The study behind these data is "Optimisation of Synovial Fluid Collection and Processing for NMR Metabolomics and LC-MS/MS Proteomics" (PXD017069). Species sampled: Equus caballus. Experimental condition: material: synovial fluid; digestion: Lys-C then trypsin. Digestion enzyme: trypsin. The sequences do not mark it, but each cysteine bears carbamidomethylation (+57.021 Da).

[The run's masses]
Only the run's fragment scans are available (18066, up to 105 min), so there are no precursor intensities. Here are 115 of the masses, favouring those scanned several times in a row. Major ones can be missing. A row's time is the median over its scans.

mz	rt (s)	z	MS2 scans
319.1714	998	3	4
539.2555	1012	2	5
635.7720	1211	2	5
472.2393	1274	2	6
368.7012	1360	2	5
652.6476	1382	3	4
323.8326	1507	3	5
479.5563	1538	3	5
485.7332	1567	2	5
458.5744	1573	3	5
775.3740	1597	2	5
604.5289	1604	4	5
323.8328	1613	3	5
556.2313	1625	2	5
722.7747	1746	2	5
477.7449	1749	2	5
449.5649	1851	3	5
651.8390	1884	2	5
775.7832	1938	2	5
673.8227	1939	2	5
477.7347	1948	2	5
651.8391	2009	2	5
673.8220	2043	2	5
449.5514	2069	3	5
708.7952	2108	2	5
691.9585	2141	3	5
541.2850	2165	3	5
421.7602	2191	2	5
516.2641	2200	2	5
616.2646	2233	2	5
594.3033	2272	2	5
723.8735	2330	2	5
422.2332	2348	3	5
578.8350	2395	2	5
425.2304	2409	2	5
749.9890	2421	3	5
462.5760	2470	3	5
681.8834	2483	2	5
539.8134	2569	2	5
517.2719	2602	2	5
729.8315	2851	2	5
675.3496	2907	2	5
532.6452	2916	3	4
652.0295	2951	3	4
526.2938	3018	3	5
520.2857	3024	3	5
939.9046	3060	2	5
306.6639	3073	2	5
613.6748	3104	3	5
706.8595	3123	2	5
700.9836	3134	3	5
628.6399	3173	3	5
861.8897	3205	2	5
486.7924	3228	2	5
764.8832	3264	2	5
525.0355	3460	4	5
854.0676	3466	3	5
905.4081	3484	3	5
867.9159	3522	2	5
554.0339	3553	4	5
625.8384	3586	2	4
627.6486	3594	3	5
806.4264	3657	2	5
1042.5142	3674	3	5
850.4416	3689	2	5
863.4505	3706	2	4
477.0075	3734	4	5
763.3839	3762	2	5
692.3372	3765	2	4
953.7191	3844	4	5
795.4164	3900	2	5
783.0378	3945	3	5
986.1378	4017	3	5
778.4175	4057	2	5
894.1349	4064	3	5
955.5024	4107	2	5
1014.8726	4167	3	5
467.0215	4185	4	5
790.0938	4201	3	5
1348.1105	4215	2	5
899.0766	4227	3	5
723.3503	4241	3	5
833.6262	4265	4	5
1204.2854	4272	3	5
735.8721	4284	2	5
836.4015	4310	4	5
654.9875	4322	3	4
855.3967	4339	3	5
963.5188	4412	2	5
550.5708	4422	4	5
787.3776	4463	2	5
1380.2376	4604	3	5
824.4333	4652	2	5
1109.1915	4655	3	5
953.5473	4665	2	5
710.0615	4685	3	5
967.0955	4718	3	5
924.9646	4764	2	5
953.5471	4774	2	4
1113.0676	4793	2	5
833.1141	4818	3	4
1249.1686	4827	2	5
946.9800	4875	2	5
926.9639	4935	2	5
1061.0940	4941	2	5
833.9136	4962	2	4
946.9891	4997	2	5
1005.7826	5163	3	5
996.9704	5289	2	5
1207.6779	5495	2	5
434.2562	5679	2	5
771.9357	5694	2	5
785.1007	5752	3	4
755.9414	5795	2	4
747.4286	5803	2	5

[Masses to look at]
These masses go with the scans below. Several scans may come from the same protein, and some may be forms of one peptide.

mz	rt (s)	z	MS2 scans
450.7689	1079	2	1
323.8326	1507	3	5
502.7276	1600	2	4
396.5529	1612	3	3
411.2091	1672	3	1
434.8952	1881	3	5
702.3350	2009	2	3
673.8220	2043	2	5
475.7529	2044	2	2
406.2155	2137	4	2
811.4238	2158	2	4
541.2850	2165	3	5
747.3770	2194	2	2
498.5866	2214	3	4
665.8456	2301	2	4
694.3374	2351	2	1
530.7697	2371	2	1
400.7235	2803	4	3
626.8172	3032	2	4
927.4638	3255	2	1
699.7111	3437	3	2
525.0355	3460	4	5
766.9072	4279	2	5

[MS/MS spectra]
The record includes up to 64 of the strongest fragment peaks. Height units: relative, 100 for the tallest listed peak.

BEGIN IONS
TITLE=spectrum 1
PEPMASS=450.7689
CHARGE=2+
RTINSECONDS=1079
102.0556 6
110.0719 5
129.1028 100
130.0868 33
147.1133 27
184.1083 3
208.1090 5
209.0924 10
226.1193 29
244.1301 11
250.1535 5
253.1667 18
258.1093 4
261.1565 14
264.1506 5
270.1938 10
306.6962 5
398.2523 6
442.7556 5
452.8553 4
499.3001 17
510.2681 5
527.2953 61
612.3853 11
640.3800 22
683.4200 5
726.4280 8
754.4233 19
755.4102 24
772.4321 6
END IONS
Peptide call: LRQELNK
Confidence in the match: 0.98
From: Apolipoprotein A-I (APOA1, A0A9L0RR06)
Explained peaks:
- 129.1028: y1-H2O
- 527.2953: b4
- 130.0868: y1-NH3
- 147.1133: y1
- 640.3800: b5
- 754.4233: b6
- 253.1667: b2-NH3
- 499.3001: a4
- 261.1565: y2
- 244.1301: y2-NH3
- 612.3853: a5
- 270.1938: b2
- 726.4280: a6
- 398.2523: b3
- 102.0556: imm E
- 510.2681: b4-NH3
- 264.1506: b4^2
- 258.1093: int QE

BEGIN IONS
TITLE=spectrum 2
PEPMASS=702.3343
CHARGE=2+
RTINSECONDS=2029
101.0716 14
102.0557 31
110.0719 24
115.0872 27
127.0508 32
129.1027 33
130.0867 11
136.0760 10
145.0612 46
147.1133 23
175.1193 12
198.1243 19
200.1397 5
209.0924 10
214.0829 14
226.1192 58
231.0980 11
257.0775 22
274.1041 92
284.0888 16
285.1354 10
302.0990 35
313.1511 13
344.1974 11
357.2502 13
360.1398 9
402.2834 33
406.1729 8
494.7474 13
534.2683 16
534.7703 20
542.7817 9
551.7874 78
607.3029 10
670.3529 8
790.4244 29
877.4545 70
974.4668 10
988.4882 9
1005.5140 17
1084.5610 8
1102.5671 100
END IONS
Peptide call: GDEPQSSWDRVK
Confidence in the match: 0.99
From: Apolipoprotein A-I (APOA1, A0A9L0RR06)
Explained peaks:
- 1102.5671: y9
- 274.1041: a3
- 551.7874: y9^2
- 877.4545: y7
- 226.1192: int PQ
- 145.0612: a2
- 302.0990: b3
- 402.2834: y3
- 129.1027: y1-H2O
- 102.0557: imm E
- 790.4244: y6
- 147.1133: y1
- 198.1243: int PQ-CO
- 1005.5140: y8
- 284.0888: b3-H2O
- 101.0716: imm Q
- 494.7474: y8-NH3^2
- 313.1511: int PQS
- 130.0867: y1-NH3
- 607.3029: y10-H2O^2
- 988.4882: y8-NH3
- 542.7817: y9-H2O^2
- 1084.5610: y9-H2O

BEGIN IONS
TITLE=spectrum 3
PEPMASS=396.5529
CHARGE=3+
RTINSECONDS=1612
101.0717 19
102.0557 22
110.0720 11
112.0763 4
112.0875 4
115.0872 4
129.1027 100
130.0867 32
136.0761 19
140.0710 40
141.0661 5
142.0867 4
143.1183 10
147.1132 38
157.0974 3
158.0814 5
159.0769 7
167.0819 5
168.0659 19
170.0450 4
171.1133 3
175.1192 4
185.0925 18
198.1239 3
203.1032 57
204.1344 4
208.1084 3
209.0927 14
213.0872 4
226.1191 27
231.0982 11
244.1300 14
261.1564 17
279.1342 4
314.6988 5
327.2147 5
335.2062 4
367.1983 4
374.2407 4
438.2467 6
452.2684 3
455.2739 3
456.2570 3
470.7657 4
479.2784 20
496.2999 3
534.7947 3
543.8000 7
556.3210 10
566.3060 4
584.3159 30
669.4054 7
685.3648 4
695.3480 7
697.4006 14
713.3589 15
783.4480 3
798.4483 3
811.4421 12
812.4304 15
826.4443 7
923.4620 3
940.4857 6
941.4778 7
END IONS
Compared with scan 1, the neutral mass is about 287.11 Da heavier. Shared peaks include that scan's y1 and y2. Shifted by that mass: scan 1's b3 to 685.3648 (b6 here).
Peptide call: TEGLRQELNK
Confidence in the match: 0.99
From: Apolipoprotein A-I (APOA1, A0A9L0RR06)
Explained peaks:
- 129.1027: y1-H2O
- 203.1032: a2
- 147.1132: y1
- 130.0867: y1-NH3
- 102.0557: imm E
- 479.2784: y8^2
- 101.0717: imm Q
- 261.1564: y2
- 244.1300: y2-NH3
- 231.0982: b2
- 543.8000: y9^2
- 327.2147: int GLR
- 213.0872: b2-H2O
- 374.2407: y3
- 685.3648: b6
- 470.7657: y8-NH3^2
- 112.0875: imm R-NH3
- 534.7947: y9-H2O^2
- 456.2570: int EGLR
- 455.2739: int GLRQ

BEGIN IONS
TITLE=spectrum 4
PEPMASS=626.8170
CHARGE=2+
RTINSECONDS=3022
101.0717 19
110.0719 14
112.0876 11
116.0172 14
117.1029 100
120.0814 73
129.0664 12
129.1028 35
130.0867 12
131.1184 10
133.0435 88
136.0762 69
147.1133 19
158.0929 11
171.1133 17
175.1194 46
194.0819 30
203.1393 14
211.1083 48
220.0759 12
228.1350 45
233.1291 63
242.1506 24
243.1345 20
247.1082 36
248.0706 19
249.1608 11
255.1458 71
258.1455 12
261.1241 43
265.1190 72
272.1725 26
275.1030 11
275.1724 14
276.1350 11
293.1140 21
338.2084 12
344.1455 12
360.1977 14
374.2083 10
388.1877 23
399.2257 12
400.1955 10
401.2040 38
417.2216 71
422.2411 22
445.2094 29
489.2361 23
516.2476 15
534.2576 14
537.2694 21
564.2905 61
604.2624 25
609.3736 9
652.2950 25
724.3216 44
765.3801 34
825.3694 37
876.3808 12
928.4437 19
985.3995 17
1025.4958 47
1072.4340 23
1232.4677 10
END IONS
Peptide call: VQPYLDDFQK
Confidence in the match: 0.99
From: Apolipoprotein A-I (APOA1, A0A9L0RR06)
Explained peaks:
- 120.0814: imm F
- 136.0762: imm Y
- 211.1083: b2-NH3
- 1025.4958: y8
- 228.1350: b2
- 129.1028: y1-H2O
- 765.3801: y6
- 604.2624: int PYLDD
- 652.2950: y5
- 489.2361: int PYLD
- 422.2411: y3
- 537.2694: y4
- 147.1133: y1
- 928.4437: y7
- 101.0717: imm Q
- 275.1724: y2
- 258.1455: y2-NH3
- 344.1455: int LDD
- 130.0867: y1-NH3
- 374.2083: int PYL

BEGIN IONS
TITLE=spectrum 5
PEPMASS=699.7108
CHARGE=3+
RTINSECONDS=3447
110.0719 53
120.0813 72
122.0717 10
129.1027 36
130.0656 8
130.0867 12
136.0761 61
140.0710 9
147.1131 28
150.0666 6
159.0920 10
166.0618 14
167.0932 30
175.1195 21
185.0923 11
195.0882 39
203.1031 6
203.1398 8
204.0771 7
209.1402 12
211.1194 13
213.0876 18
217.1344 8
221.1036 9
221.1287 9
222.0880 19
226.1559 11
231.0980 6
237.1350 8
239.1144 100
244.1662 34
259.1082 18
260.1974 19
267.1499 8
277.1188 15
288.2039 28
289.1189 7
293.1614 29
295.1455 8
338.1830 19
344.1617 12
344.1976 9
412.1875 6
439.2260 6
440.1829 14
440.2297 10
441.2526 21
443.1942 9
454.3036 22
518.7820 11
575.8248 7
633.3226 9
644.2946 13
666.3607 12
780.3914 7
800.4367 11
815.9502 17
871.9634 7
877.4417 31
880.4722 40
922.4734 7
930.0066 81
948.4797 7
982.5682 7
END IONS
Peptide call: THVESLRVNLAPFSEELR
Confidence in the match: 0.99
From: Apolipoprotein A-I (APOA1, A0A9L0RR06)
Explained peaks:
- 239.1144: b2
- 930.0066: y16^2
- 120.0813: imm F
- 110.0719: imm H
- 880.4722: y15^2
- 877.4417: y7
- 288.2039: y2
- 175.1195: y1
- 338.1830: b3
- 815.9502: y14^2
- 211.1194: a2
- 209.1402: int HV-CO
- 518.7820: b9^2
- 221.1036: b2-H2O
- 633.3226: y5
- 237.1350: int HV
- 780.3914: y6
- 871.9634: y15-NH3^2
- 948.4797: y8
- 439.2260: y7^2

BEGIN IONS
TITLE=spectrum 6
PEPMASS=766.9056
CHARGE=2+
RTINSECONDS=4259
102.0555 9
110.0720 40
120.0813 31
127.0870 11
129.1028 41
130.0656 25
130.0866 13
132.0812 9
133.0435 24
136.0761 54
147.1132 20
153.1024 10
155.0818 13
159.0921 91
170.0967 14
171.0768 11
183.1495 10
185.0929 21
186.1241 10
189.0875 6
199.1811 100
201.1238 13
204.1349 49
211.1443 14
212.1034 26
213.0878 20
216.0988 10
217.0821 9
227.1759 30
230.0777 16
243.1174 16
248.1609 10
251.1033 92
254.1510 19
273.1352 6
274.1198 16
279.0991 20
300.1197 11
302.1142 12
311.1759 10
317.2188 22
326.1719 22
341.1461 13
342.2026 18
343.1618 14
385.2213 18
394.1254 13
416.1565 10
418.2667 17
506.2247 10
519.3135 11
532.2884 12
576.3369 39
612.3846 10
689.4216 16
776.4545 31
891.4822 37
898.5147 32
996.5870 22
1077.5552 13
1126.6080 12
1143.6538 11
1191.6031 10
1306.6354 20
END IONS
Peptide call: LLDNWDSLGTTLGK
Confidence in the match: 0.99
From: Apolipoprotein A-I (APOA1, A0A9L0RR06)
Explained peaks:
- 199.1811: a2
- 159.0921: imm W
- 204.1349: y2
- 129.1028: y1-H2O
- 576.3369: y6
- 891.4822: y9
- 776.4545: y8
- 227.1759: b2
- 317.2188: y3
- 147.1132: y1
- 1306.6354: y12
- 342.2026: b3
- 418.2667: y4
- 689.4216: y7
- 343.1618: int LDN
- 1077.5552: y10
- 130.0866: y1-NH3
- 519.3135: y5
- 416.1565: int DNW
- 186.1241: y2-H2O
- 1191.6031: y11

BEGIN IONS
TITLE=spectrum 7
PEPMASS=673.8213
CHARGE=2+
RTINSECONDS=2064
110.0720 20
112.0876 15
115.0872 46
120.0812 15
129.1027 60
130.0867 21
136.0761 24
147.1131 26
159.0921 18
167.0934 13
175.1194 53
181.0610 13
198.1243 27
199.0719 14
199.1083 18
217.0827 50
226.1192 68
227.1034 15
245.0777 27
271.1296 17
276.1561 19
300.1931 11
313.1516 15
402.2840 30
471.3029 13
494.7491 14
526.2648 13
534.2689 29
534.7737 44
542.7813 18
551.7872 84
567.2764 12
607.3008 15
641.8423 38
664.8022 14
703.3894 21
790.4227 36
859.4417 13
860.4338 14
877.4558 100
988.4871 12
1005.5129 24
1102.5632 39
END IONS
Relative to scan 2, the neutral mass is about 57.03 Da lighter. Shared peaks include that scan's y1, y3, y6, y7, y8, y9 and y9^2. Shifted by that mass: scan 2's b3 to 245.0777 (b2 here).
Peptide call: DEPQSSWDRVK
Confidence in the match: 0.99
From: Apolipoprotein A-I (APOA1, A0A9L0RR06)
Explained peaks:
- 877.4558: y7
- 551.7872: y9^2
- 226.1192: int PQ
- 129.1027: y1-H2O
- 217.0827: a2
- 1102.5632: y9
- 790.4227: y6
- 402.2840: y3
- 198.1243: int PQ-CO
- 245.0777: b2
- 147.1131: y1
- 1005.5129: y8
- 703.3894: y5
- 130.0867: y1-NH3
- 542.7813: y9-H2O^2
- 159.0921: imm W
- 199.1083: int EP-CO
- 227.1034: int EP
- 313.1516: int PQS
- 112.0876: imm R-NH3
- 607.3008: y10-H2O^2
- 494.7491: y8-NH3^2
- 860.4338: y7-NH3
- 859.4417: y7-H2O
- 988.4871: y8-NH3

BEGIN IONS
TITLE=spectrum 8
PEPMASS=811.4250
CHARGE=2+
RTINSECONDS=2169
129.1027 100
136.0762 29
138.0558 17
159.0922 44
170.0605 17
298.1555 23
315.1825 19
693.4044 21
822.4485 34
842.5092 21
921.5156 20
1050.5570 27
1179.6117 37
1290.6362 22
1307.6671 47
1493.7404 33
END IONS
Peptide call: KWQEEVEVYRQK
Confidence in the match: 0.99
From: Apolipoprotein A-I (APOA1, A0A9L0RR06)
Explained peaks:
- 129.1027: y1-H2O
- 1307.6671: y10
- 159.0922: imm W
- 1179.6117: y9
- 822.4485: y6
- 1493.7404: y11
- 136.0762: imm Y
- 1050.5570: y8
- 298.1555: b2-NH3
- 1290.6362: y10-NH3
- 693.4044: y5
- 921.5156: y7
- 315.1825: b2

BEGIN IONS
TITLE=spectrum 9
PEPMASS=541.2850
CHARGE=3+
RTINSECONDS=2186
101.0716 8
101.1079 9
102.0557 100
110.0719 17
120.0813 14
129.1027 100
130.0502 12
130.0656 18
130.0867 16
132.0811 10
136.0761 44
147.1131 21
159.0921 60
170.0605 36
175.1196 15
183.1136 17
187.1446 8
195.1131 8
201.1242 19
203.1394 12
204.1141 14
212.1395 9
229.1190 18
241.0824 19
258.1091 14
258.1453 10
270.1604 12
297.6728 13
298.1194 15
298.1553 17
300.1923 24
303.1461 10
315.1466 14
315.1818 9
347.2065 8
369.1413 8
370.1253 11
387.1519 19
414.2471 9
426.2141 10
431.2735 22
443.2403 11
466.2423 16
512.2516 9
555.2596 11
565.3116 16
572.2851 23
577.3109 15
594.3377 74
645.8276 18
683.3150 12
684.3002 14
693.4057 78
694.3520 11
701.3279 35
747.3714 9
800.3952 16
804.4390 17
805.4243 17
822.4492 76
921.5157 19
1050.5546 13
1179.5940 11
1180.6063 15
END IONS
The same neutral mass as scan 8, at another charge and at about the same time. Shared peaks include scan 8's b2, y5, y6, y7, y8 and y9.
Peptide call: KWQEEVEVYRQK
Confidence in the match: 0.99
From: Apolipoprotein A-I (APOA1, A0A9L0RR06)
Explained peaks:
- 129.1027: y1-H2O
- 102.0557: imm E
- 693.4057: y5
- 822.4492: y6
- 594.3377: y4
- 159.0921: imm W
- 136.0761: imm Y
- 701.3279: b5
- 572.2851: b4
- 431.2735: y3
- 147.1131: y1
- 921.5157: y7
- 201.1242: int EV-CO
- 387.1519: int QEE
- 229.1190: int EV
- 645.8276: y10-NH3^2
- 298.1553: b2-NH3
- 804.4390: y6-H2O
- 805.4243: y6-NH3
- 130.0867: y1-NH3
- 800.3952: b6
- 577.3109: y4-NH3
- 1180.6063: y9 iso1
- 315.1466: int WQ
- 684.3002: b5-NH3
- 258.1091: int QE
- 297.6728: y4^2
- 1050.5546: y8
- 683.3150: b5-H2O
- 555.2596: b4-NH3
- 443.2403: b3
- 1179.5940: y9
- 258.1453: y2-NH3
- 426.2141: b3-NH3
- 414.2471: y3-NH3
- 315.1818: b2
- 101.1079: a1
- 747.3714: y11^2
- 347.2065: y5^2
- 369.1413: int QEE-H2O
- 101.0716: imm Q

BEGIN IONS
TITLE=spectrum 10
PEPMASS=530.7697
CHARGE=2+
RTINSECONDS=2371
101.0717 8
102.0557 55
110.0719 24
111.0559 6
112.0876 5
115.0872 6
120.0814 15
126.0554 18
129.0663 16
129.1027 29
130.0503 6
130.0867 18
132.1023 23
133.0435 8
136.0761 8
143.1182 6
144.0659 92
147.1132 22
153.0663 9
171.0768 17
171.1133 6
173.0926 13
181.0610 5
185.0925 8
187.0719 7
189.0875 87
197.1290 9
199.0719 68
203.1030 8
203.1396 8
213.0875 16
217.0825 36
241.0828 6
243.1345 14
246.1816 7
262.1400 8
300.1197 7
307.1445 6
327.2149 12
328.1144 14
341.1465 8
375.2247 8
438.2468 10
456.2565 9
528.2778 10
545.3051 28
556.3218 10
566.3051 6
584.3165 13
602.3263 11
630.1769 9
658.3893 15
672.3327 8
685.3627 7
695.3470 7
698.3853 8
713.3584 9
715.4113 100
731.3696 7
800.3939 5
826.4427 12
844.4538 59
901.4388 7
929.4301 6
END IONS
Peptide call: DTEGLRQEL
Confidence in the match: 0.99
From: Apolipoprotein A-I (APOA1, A0A9L0RR06)
Explained peaks:
- 715.4113: y6
- 189.0875: a2
- 199.0719: b2-H2O
- 844.4538: y7
- 102.0557: imm E
- 217.0825: b2
- 545.3051: y4
- 132.1023: y1
- 658.3893: y5
- 328.1144: b3-H2O
- 243.1345: y2-H2O
- 826.4427: y7-H2O
- 327.2149: int GLR
- 528.2778: y4-NH3
- 456.2565: int EGLR
- 101.0717: imm Q
- 698.3853: y6-NH3
- 672.3327: b6
- 187.0719: int EG
- 901.4388: a8
- 929.4301: b8
- 171.1133: int GL
- 143.1182: int GL-CO
- 800.3939: b7
- 112.0876: imm R-NH3

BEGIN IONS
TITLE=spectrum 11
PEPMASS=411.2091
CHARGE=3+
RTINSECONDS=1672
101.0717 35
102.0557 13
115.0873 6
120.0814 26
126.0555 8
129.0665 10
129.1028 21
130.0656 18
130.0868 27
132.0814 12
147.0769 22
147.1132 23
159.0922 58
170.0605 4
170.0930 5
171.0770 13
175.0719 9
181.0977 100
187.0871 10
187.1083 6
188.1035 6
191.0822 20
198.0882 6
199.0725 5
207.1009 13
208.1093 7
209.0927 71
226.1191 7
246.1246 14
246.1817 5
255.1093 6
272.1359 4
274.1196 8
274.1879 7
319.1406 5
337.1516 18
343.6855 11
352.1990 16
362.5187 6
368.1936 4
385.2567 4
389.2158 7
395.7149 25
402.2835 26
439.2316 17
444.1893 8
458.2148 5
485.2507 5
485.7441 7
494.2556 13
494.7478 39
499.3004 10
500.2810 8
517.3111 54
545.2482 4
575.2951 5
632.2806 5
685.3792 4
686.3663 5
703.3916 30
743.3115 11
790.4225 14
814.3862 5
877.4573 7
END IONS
Compared with scan 7, this peptide measures about 115.02 Da lighter. The peaks in common include scan 7's y1, y3, y5, y6 and y7.
Peptide call: EPQSSWDRVK
Confidence in the match: 0.99
From: Apolipoprotein A-I (APOA1, A0A9L0RR06)
Explained peaks:
- 209.0927: b2-H2O
- 159.0922: imm W
- 517.3111: y4
- 494.7478: y8-NH3^2
- 101.0717: imm Q
- 703.3916: y5
- 130.0868: y1-NH3
- 402.2835: y3
- 395.7149: y6^2
- 147.1132: y1
- 147.0769: int SS-CO
- 129.1028: y1-H2O
- 337.1516: b3-H2O
- 439.2316: y7^2
- 352.1990: y5^2
- 790.4225: y6
- 246.1246: int SW-CO
- 494.2556: y8-H2O^2
- 102.0557: a1
- 343.6855: y5-NH3^2
- 499.3004: y4-H2O
- 175.0719: int SS
- 500.2810: y4-NH3
- 274.1196: int SW
- 226.1191: int PQ
- 877.4573: y7
- 458.2148: int WDR
- 686.3663: y5-NH3
- 246.1817: y2
- 545.2482: int SWDR
- 272.1359: int DR
- 385.2567: y3-NH3
- 685.3792: y5-H2O
- 368.1936: y9^3

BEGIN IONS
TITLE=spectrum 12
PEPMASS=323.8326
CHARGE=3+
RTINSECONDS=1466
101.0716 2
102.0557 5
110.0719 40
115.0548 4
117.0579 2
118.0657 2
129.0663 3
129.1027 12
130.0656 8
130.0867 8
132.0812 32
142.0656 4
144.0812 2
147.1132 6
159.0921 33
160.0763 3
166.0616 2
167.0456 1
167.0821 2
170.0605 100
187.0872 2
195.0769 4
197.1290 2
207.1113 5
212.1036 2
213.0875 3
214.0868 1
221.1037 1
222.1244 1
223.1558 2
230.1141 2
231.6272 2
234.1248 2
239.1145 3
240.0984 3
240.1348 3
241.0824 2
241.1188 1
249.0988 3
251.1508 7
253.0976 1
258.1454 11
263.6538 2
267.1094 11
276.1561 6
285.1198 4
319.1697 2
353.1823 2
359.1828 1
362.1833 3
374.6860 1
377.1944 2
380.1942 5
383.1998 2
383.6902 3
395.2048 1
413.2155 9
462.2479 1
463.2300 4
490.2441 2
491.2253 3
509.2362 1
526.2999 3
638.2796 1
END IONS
Peptide call: WQELHEK
Confidence in the match: 0.95
From: Apolipoprotein A-I (APOA1, A0A9L0RR06)
Explained peaks:
- 110.0719: imm H
- 159.0921: imm W
- 129.1027: y1-H2O
- 258.1454: y2-H2O
- 413.2155: y3
- 130.0867: y1-NH3
- 147.1132: y1
- 276.1561: y2
- 102.0557: imm E
- 207.1113: y3^2
- 380.1942: int ELH
- 383.6902: y6-NH3^2
- 526.2999: y4
- 362.1833: int ELH-H2O
- 101.0716: imm Q
- 263.6538: y4^2
- 319.1697: y5-H2O^2
- 383.1998: y6-H2O^2
- 395.2048: y3-H2O
- 509.2362: int ELHE

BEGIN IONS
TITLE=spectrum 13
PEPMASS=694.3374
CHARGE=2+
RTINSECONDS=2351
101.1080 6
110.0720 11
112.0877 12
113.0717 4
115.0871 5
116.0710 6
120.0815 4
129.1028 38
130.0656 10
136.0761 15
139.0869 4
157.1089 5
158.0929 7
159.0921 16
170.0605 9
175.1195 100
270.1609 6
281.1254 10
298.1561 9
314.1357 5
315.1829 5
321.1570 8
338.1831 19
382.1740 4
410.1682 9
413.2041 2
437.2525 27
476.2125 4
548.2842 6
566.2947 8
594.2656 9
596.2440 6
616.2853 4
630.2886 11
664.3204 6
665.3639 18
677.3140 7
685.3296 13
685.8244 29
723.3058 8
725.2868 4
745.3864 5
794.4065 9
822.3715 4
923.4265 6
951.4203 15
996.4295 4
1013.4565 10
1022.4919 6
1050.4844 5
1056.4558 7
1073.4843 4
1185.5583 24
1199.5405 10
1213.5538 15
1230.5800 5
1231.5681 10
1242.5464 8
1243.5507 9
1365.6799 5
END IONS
Peptide call: KWQEEVEVYR with a sodium ion in place of a proton (+21.982 Da); the site is not settled
Confidence in the match: 0.90
From: Apolipoprotein A-I (APOA1, A0A9L0RR06)
Explained peaks:
- 175.1195: y1
- 685.8244: parent-NH3^2
- 437.2525: y3
- 1185.5583: a9
- 338.1831: y2
- 665.3639: y5
- 159.0921: imm W
- 951.4203: b7
- 136.0761: imm Y
- 1213.5538: b9
- 685.3296: parent-H2O^2
- 112.0877: imm R-NH3
- 630.2886: y9^2
- 594.2656: b4
- 1243.5507: y9-NH3 iso1
- 298.1561: b2-NH3
- 794.4065: y6
- 723.3058: b5
- 566.2947: y4
- 321.1570: y2-NH3
- 1242.5464: y9-NH3
- 158.0929: y1-NH3
- 1056.4558: y8-NH3
- 101.1080: a1
- 923.4265: a7
- 548.2842: y4-H2O
- 1022.4919: a8
- 1050.4844: b8
- 315.1829: b2
- 157.1089: y1-H2O
- 1073.4843: y8
- 822.3715: b6
- 476.2125: b7^2

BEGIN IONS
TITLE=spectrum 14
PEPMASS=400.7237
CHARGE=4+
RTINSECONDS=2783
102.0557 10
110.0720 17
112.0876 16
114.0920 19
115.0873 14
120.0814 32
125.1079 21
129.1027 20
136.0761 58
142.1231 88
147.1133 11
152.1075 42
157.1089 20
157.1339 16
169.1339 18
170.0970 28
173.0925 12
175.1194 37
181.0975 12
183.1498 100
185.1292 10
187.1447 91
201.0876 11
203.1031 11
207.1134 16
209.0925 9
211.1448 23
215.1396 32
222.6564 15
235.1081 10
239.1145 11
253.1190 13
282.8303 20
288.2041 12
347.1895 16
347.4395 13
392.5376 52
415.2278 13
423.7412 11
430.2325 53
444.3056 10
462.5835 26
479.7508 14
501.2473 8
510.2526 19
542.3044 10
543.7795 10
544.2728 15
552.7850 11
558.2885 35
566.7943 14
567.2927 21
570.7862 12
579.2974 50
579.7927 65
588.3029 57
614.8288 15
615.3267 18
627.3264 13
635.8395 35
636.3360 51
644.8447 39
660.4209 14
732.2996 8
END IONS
Peptide call: LTPLAEEMRDRLR
Confidence in the match: 0.99
From: Apolipoprotein A-I (APOA1, A0A9L0RR06)
Explained peaks:
- 183.1498: int PL-CO
- 187.1447: a2
- 579.7927: y9-NH3^2
- 588.3029: y9^2
- 430.2325: y10^3
- 392.5376: y9^3
- 636.3360: y10-NH3^2
- 579.2974: y9-H2O^2
- 644.8447: y10^2
- 175.1194: y1
- 635.8395: y10-H2O^2
- 215.1396: b2
- 462.5835: y11^3
- 211.1448: int PL
- 282.8303: y6^3
- 157.1089: y1-H2O
- 347.1895: y11^4
- 112.0876: imm R-NH3
- 157.1339: int LA-CO
- 222.6564: y3^2
- 544.2728: y8-NH3^2
- 479.7508: y7-NH3^2
- 415.2278: y6-NH3^2
- 347.4395: y11^4 iso1
- 173.0925: int AE-CO
- 288.2041: y2
- 201.0876: int AE
- 552.7850: y8^2
- 423.7412: y6^2
- 444.3056: y3
- 185.1292: int LA
- 543.7795: y8-H2O^2
- 102.0557: imm E
- 542.3044: y4-NH3

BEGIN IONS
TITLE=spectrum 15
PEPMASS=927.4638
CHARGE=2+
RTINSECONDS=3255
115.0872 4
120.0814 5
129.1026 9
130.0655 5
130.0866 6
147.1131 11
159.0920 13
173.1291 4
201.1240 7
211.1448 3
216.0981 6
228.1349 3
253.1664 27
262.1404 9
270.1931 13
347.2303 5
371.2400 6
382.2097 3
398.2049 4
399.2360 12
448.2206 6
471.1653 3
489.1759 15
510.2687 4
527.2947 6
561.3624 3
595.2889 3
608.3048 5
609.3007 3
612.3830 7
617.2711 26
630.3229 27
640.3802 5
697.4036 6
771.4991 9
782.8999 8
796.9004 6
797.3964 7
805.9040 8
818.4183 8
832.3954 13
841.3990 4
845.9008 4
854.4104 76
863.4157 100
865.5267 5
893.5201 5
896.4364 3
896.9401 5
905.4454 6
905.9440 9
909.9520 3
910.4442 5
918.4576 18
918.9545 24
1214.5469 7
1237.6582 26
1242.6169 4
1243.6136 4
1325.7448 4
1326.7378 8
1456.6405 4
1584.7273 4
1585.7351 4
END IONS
Peptide call: LREQLGPVTQDFWDK + a sodium ion in place of a proton (+21.982 Da) (site open)
Confidence in the match: 0.90
From: Apolipoprotein A-I (APOA1, A0A9L0RR06)
Explained peaks:
- 854.4104: b14^2
- 253.1664: b2-NH3
- 630.3229: b11^2
- 918.9545: parent-NH3^2
- 918.4576: parent-H2O^2
- 270.1931: b2
- 159.0920: imm W
- 399.2360: b3
- 147.1131: y1
- 129.1026: y1-H2O
- 262.1404: y2
- 201.1240: int VT
- 797.3964: b13^2 iso1
- 1214.5469: y10
- 612.3830: a5
- 371.2400: a3
- 697.4036: b6
- 448.2206: y3
- 130.0866: y1-NH3
- 796.9004: b13^2
- 527.2947: b4
- 893.5201: b8
- 120.0814: imm F
- 865.5267: a8
- 640.3802: b5
- 1243.6136: b11-NH3 iso1
- 1585.7351: y13 iso1
- 173.1291: int VT-CO
- 1584.7273: y13
- 1242.6169: b11-NH3
- 510.2687: b4-NH3
- 845.9008: b14-NH3^2
- 382.2097: b3-NH3
- 471.1653: int D(na)FW
- 595.2889: y4

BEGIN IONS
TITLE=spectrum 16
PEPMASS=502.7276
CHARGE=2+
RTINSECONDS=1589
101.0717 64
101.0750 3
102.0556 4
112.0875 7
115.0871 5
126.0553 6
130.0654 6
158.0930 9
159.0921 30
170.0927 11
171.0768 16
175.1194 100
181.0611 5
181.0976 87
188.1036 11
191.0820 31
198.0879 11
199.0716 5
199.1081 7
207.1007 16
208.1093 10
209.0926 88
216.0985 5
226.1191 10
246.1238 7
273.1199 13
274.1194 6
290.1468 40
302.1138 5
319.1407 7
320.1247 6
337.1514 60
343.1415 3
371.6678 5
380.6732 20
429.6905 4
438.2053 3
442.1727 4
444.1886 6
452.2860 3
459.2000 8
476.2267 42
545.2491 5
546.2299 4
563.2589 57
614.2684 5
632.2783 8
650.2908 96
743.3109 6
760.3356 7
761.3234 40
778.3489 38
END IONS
Compared with scan 11, the neutral mass is about 227.16 Da lighter. Shifted by that mass: scan 11's y3 to 175.1194 (y1 here), y4 to 290.1468 (y2 here), y5 to 476.2267 (y3 here), y6 to 563.2589 (y4 here), y7 to 650.2908 (y5 here).
Peptide call: EPQSSWDR
Confidence in the match: 0.99
From: Apolipoprotein A-I (APOA1, A0A9L0RR06)
Explained peaks:
- 175.1194: y1
- 650.2908: y5
- 209.0926: b2-H2O
- 101.0717: imm Q
- 337.1514: b3-H2O
- 563.2589: y4
- 476.2267: y3
- 290.1468: y2
- 761.3234: y6-NH3
- 778.3489: y6
- 159.0921: imm W
- 380.6732: y6-H2O^2
- 273.1199: y2-NH3
- 198.0879: int QS-H2O
- 188.1036: int QS-CO
- 226.1191: int PQ
- 158.0930: y1-NH3
- 459.2000: y3-NH3
- 632.2783: y5-H2O
- 199.1081: a2
- 112.0875: imm R-NH3
- 760.3356: y6-H2O
- 246.1238: int SW-CO
- 274.1194: int SW
- 545.2491: y4-H2O
- 302.1138: int WD
- 216.0985: int QS
- 429.6905: y7-NH3^2
- 102.0556: a1
- 546.2299: y4-NH3
- 438.2053: y7^2

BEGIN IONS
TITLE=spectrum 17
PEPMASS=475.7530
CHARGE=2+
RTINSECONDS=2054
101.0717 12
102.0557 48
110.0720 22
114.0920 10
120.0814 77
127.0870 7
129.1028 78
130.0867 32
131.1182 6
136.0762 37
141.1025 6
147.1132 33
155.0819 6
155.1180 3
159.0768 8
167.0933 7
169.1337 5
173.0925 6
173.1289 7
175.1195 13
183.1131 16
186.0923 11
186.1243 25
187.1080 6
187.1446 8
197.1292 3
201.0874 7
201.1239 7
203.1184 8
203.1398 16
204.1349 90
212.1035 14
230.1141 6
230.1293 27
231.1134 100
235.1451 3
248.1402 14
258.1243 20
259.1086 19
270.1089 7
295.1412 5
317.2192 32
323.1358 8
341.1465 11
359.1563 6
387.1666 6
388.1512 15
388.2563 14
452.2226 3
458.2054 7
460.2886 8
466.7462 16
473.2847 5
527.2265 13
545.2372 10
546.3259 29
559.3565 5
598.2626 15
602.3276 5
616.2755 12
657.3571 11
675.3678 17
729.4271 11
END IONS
Peptide call: QFEASALGK
Confidence in the match: 0.99
From: Apolipoprotein A-I (APOA1, A0A9L0RR06)
Explained peaks:
- 204.1349: y2
- 129.1028: y1-H2O
- 120.0814: imm F
- 102.0557: imm E
- 147.1132: y1
- 317.2192: y3
- 130.0867: y1-NH3
- 546.3259: y6
- 186.1243: y2-H2O
- 258.1243: b2-H2O
- 259.1086: b2-NH3
- 675.3678: y7
- 466.7462: parent-H2O^2
- 388.1512: b3-NH3
- 248.1402: a2
- 212.1035: int ASA-H2O
- 388.2563: y4
- 616.2755: b6-H2O
- 101.0717: a1
- 657.3571: y7-H2O
- 545.2372: b5-H2O
- 159.0768: int AS
- 458.2054: b4-H2O
- 201.0874: int EA
- 359.1563: int EASA
- 187.1080: y2-NH3
- 387.1666: b3-H2O
- 230.1141: int ASA
- 173.0925: int EA-CO

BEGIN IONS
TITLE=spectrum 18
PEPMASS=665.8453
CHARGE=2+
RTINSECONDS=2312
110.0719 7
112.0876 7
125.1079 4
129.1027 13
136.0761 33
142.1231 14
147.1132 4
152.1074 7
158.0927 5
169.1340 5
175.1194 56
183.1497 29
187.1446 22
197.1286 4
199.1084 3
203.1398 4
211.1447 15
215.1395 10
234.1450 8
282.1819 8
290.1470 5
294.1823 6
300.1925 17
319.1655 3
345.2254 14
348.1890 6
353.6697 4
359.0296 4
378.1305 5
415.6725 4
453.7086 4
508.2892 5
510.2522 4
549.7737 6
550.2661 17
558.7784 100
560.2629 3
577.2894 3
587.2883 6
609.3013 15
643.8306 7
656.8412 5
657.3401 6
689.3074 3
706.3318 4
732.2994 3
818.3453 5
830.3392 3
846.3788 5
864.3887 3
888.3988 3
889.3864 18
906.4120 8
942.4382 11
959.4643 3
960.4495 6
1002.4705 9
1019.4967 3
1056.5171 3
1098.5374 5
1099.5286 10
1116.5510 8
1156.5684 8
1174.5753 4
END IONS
Compared with scan 14, the neutral mass is about 269.19 Da lighter. Shared peaks include that scan's b2 and y1. Shifted by that mass, divided by the ion's charge: scan 14's y9^2 to 453.7086 (y7^2 here), y10^2 to 510.2522 (y8^2 here).
Peptide call: LTPLAEEMRDR
Confidence in the match: 0.99
From: Apolipoprotein A-I (APOA1, A0A9L0RR06)
Explained peaks:
- 558.7784: y9^2
- 175.1194: y1
- 183.1497: int PL-CO
- 187.1446: a2
- 889.3864: y7-NH3
- 550.2661: y9-NH3^2
- 211.1447: int PL
- 609.3013: y10^2
- 1099.5286: y9-NH3
- 215.1395: b2
- 1002.4705: y8-NH3
- 906.4120: y7
- 1116.5510: y9
- 1156.5684: b10
- 282.1819: int PLA
- 112.0876: imm R-NH3
- 294.1823: b3-H2O
- 549.7737: y9-H2O^2
- 657.3401: parent-H2O^2 iso1
- 290.1470: y2
- 656.8412: parent-H2O^2
- 818.3453: y6-NH3
- 158.0927: y1-NH3
- 1098.5374: y9-H2O
- 453.7086: y7^2
- 353.6697: y5^2
- 706.3318: y5
- 197.1286: b2-H2O
- 510.2522: y8^2
- 888.3988: y7-H2O
- 577.2894: y4
- 560.2629: y4-NH3
- 689.3074: y5-NH3
- 1019.4967: y8
- 199.1084: int TP

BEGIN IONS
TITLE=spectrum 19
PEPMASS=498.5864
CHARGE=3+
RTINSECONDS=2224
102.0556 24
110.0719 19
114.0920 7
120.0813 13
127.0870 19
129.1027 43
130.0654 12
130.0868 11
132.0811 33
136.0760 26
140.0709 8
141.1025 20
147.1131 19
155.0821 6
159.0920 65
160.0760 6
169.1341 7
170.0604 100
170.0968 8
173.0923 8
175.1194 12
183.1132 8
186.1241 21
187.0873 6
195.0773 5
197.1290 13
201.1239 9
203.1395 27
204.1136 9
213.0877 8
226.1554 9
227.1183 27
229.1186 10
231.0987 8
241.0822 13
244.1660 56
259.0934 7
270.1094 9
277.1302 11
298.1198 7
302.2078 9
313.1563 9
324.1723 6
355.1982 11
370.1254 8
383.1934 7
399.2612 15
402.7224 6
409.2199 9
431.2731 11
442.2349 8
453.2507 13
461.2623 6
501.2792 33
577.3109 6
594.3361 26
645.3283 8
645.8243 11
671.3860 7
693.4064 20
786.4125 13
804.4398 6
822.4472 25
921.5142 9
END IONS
Against scan 9, this peptide measures about 128.10 Da lighter. Recurring here: scan 9's y1, y3, y4, y5, y6 and y7.
Peptide call: WQEEVEVYRQK
Confidence in the match: 0.99
From: Apolipoprotein A-I (APOA1, A0A9L0RR06)
Explained peaks:
- 159.0920: imm W
- 129.1027: y1-H2O
- 594.3361: y4
- 136.0760: imm Y
- 822.4472: y6
- 102.0556: imm E
- 693.4064: y5
- 147.1131: y1
- 645.8243: y10-NH3^2
- 130.0868: y1-NH3
- 431.2731: y3
- 921.5142: y7
- 645.3283: y10-H2O^2
- 298.1198: b2-NH3
- 804.4398: y6-H2O
- 402.7224: y6-H2O^2
- 577.3109: y4-NH3
- 461.2623: y7^2

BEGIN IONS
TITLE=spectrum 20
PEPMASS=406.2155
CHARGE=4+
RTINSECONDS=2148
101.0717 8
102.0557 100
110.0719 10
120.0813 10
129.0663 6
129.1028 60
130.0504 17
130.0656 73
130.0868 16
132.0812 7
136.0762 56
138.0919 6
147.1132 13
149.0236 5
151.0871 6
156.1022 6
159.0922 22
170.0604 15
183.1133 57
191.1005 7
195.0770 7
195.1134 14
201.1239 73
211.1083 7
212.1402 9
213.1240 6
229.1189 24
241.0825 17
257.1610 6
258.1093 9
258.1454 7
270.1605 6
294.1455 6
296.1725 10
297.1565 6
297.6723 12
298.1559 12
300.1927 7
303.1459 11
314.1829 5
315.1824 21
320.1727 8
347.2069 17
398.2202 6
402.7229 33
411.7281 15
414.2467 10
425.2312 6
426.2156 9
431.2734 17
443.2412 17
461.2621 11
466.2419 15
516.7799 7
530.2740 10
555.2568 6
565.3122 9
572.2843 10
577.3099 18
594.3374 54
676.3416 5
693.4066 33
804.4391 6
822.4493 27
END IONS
The same neutral mass as scan 9, in a different charge state. The peaks in common include that scan's b4, y1, y3, y4, y4^2, y5, y5^2 and y6.
Peptide call: KWQEEVEVYRQK
Confidence in the match: 0.99
From: Apolipoprotein A-I (APOA1, A0A9L0RR06)
Explained peaks:
- 102.0557: imm E
- 201.1239: int EV-CO
- 129.1028: y1-H2O
- 136.0762: imm Y
- 594.3374: y4
- 402.7229: y6-H2O^2
- 693.4066: y5
- 822.4493: y6
- 229.1189: int EV
- 159.0922: imm W
- 315.1824: b2
- 577.3099: y4-NH3
- 431.2734: y3
- 443.2412: b3
- 347.2069: y5^2
- 130.0868: y1-NH3
- 411.7281: y6^2
- 147.1132: y1
- 298.1559: b2-NH3
- 297.6723: y4^2
- 461.2621: y7^2
- 572.2843: b4
- 414.2467: y3-NH3
- 258.1093: int QE
- 426.2156: b3-NH3
- 320.1727: int YR
- 101.0717: imm Q
- 258.1454: y2-NH3
- 516.7799: y8-H2O^2
- 211.1083: int EV-H2O
- 555.2568: b4-NH3
- 804.4391: y6-H2O
- 138.0919: y2^2
- 257.1610: y2-H2O
- 425.2312: b3-H2O

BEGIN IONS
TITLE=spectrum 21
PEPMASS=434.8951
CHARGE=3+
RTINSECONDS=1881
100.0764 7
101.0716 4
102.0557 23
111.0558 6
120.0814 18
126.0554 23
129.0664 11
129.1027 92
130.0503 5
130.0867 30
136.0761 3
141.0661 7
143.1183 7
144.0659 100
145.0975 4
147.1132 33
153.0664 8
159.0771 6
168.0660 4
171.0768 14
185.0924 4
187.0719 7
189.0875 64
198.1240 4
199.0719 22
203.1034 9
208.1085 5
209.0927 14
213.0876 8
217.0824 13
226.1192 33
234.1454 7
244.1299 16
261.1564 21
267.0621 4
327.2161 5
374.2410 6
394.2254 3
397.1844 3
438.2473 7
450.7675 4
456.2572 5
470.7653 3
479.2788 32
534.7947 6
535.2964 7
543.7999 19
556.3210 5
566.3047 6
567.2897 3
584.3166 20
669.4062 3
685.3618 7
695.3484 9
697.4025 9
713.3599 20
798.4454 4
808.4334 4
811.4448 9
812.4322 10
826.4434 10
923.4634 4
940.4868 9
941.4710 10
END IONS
Compared with scan 3, this peptide measures about 115.03 Da heavier. The peaks in common include scan 3's y1, y2, y3, y8^2 and y9^2.
Peptide call: DTEGLRQELNK
Confidence in the match: 0.99
From: Apolipoprotein A-I (APOA1, A0A9L0RR06)
Explained peaks:
- 129.1027: y1-H2O
- 189.0875: a2
- 147.1132: y1
- 479.2788: y8^2
- 130.0867: y1-NH3
- 102.0557: imm E
- 199.0719: b2-H2O
- 261.1564: y2
- 543.7999: y9^2
- 244.1299: y2-NH3
- 217.0824: b2
- 535.2964: y9-H2O^2 iso1
- 534.7947: y9-H2O^2
- 374.2410: y3
- 327.2161: int GLR
- 456.2572: int EGLR
- 101.0716: imm Q
- 450.7675: y7^2
- 470.7653: y8-NH3^2
- 394.2254: y6^2

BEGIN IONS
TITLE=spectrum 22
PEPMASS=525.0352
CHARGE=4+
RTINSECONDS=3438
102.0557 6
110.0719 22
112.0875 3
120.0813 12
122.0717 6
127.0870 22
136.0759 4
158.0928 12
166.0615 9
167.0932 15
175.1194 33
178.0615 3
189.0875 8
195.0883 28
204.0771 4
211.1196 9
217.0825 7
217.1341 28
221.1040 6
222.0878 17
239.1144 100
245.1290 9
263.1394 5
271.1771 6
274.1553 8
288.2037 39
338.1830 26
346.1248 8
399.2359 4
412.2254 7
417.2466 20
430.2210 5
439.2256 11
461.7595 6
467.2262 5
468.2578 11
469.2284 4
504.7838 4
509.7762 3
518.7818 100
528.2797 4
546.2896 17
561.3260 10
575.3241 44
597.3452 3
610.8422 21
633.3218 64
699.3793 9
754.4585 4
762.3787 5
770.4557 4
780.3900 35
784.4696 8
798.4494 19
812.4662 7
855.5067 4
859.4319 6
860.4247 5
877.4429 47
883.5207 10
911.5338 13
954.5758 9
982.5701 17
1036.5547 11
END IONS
Same neutral mass as scan 5, in a different charge state and at about the same time. Shared peaks include that scan's b3, b9^2, y1, y2, y5, y6, y7 and y7^2.
Peptide call: THVESLRVNLAPFSEELR
Confidence in the match: 0.99
From: Apolipoprotein A-I (APOA1, A0A9L0RR06)
Explained peaks:
- 239.1144: b2
- 518.7818: b9^2
- 633.3218: y5
- 877.4429: y7
- 575.3241: b10^2
- 288.2037: y2
- 780.3900: y6
- 175.1194: y1
- 217.1341: int PF-CO
- 338.1830: b3
- 110.0719: imm H
- 610.8422: b11^2
- 417.2466: y3
- 546.2896: y4
- 120.0813: imm F
- 158.0928: y1-NH3
- 439.2256: y7^2
- 1036.5547: b9
- 245.1290: int PF
- 211.1196: a2
- 346.1248: int SEE
- 189.0875: int ES-CO
- 217.0825: int ES
- 412.2254: b7^2
- 859.4319: y7-H2O
- 102.0557: imm E
- 271.1771: y2-NH3
- 221.1040: b2-H2O
- 461.7595: b8^2
- 762.3787: y6-H2O
- 467.2262: b4
- 430.2210: y7-H2O^2
- 860.4247: y7-NH3
- 528.2797: y4-H2O
- 399.2359: y3-H2O
- 509.7762: b9-H2O^2
- 112.0875: imm R-NH3

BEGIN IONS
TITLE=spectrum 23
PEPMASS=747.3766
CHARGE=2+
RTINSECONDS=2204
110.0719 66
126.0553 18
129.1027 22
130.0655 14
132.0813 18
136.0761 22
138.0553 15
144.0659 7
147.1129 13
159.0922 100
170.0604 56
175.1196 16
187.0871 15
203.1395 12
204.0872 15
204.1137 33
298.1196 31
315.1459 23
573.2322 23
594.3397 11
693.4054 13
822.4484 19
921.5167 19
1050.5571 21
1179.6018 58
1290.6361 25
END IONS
Same neutral mass as scan 19, at another charge and at about the same time. The peaks in common include scan 19's y1, y4, y5, y6 and y7.
Peptide call: WQEEVEVYRQK
Confidence in the match: 0.99
From: Apolipoprotein A-I (APOA1, A0A9L0RR06)
Explained peaks:
- 159.0922: imm W
- 1179.6018: y9
- 298.1196: b2-NH3
- 1290.6361: y10-NH3
- 315.1459: b2
- 573.2322: b4
- 129.1027: y1-H2O
- 136.0761: imm Y
- 1050.5571: y8
- 822.4484: y6
- 921.5167: y7
- 693.4054: y5
- 147.1129: y1
- 594.3397: y4

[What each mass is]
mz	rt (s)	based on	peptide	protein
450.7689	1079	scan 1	LRQELNK	APOA1
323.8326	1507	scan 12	WQELHEK	APOA1
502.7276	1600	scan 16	EPQSSWDR	APOA1
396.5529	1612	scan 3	TEGLRQELNK	APOA1
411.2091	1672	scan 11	EPQSSWDRVK	APOA1
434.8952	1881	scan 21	DTEGLRQELNK	APOA1
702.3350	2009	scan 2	GDEPQSSWDRVK	APOA1
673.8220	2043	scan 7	DEPQSSWDRVK	APOA1
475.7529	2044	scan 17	QFEASALGK	APOA1
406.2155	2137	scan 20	KWQEEVEVYRQK	APOA1
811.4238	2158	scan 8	KWQEEVEVYRQK	APOA1
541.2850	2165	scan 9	KWQEEVEVYRQK	APOA1
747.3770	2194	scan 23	WQEEVEVYRQK	APOA1
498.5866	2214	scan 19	WQEEVEVYRQK	APOA1
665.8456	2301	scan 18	LTPLAEEMRDR	APOA1
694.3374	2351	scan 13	KWQEEVEVYR with a sodium ion in place of a proton (+21.982 Da) (unlocalised)	APOA1
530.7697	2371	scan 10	DTEGLRQEL	APOA1
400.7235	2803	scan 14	LTPLAEEMRDRLR	APOA1
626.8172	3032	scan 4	VQPYLDDFQK	APOA1
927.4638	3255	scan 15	LREQLGPVTQDFWDK, carrying a sodium ion in place of a proton (+21.982 Da) at an undetermined site	APOA1
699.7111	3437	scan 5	THVESLRVNLAPFSEELR	APOA1
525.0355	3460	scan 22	THVESLRVNLAPFSEELR	APOA1
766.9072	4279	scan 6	LLDNWDSLGTTLGK	APOA1

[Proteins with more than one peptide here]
- Scans 1, 2, 3, 4, 5, 6, 7, 8, 9, 10, 11, 12, 13, 14, 15, 16, 17, 18, 19, 20, 21, 22 and 23: 19 peptides of Apolipoprotein A-I (APOA1, A0A9L0RR06). These scans cover residues 24-35, 55-63, 69-97, 101-111 and 120-179 of its 251 residues.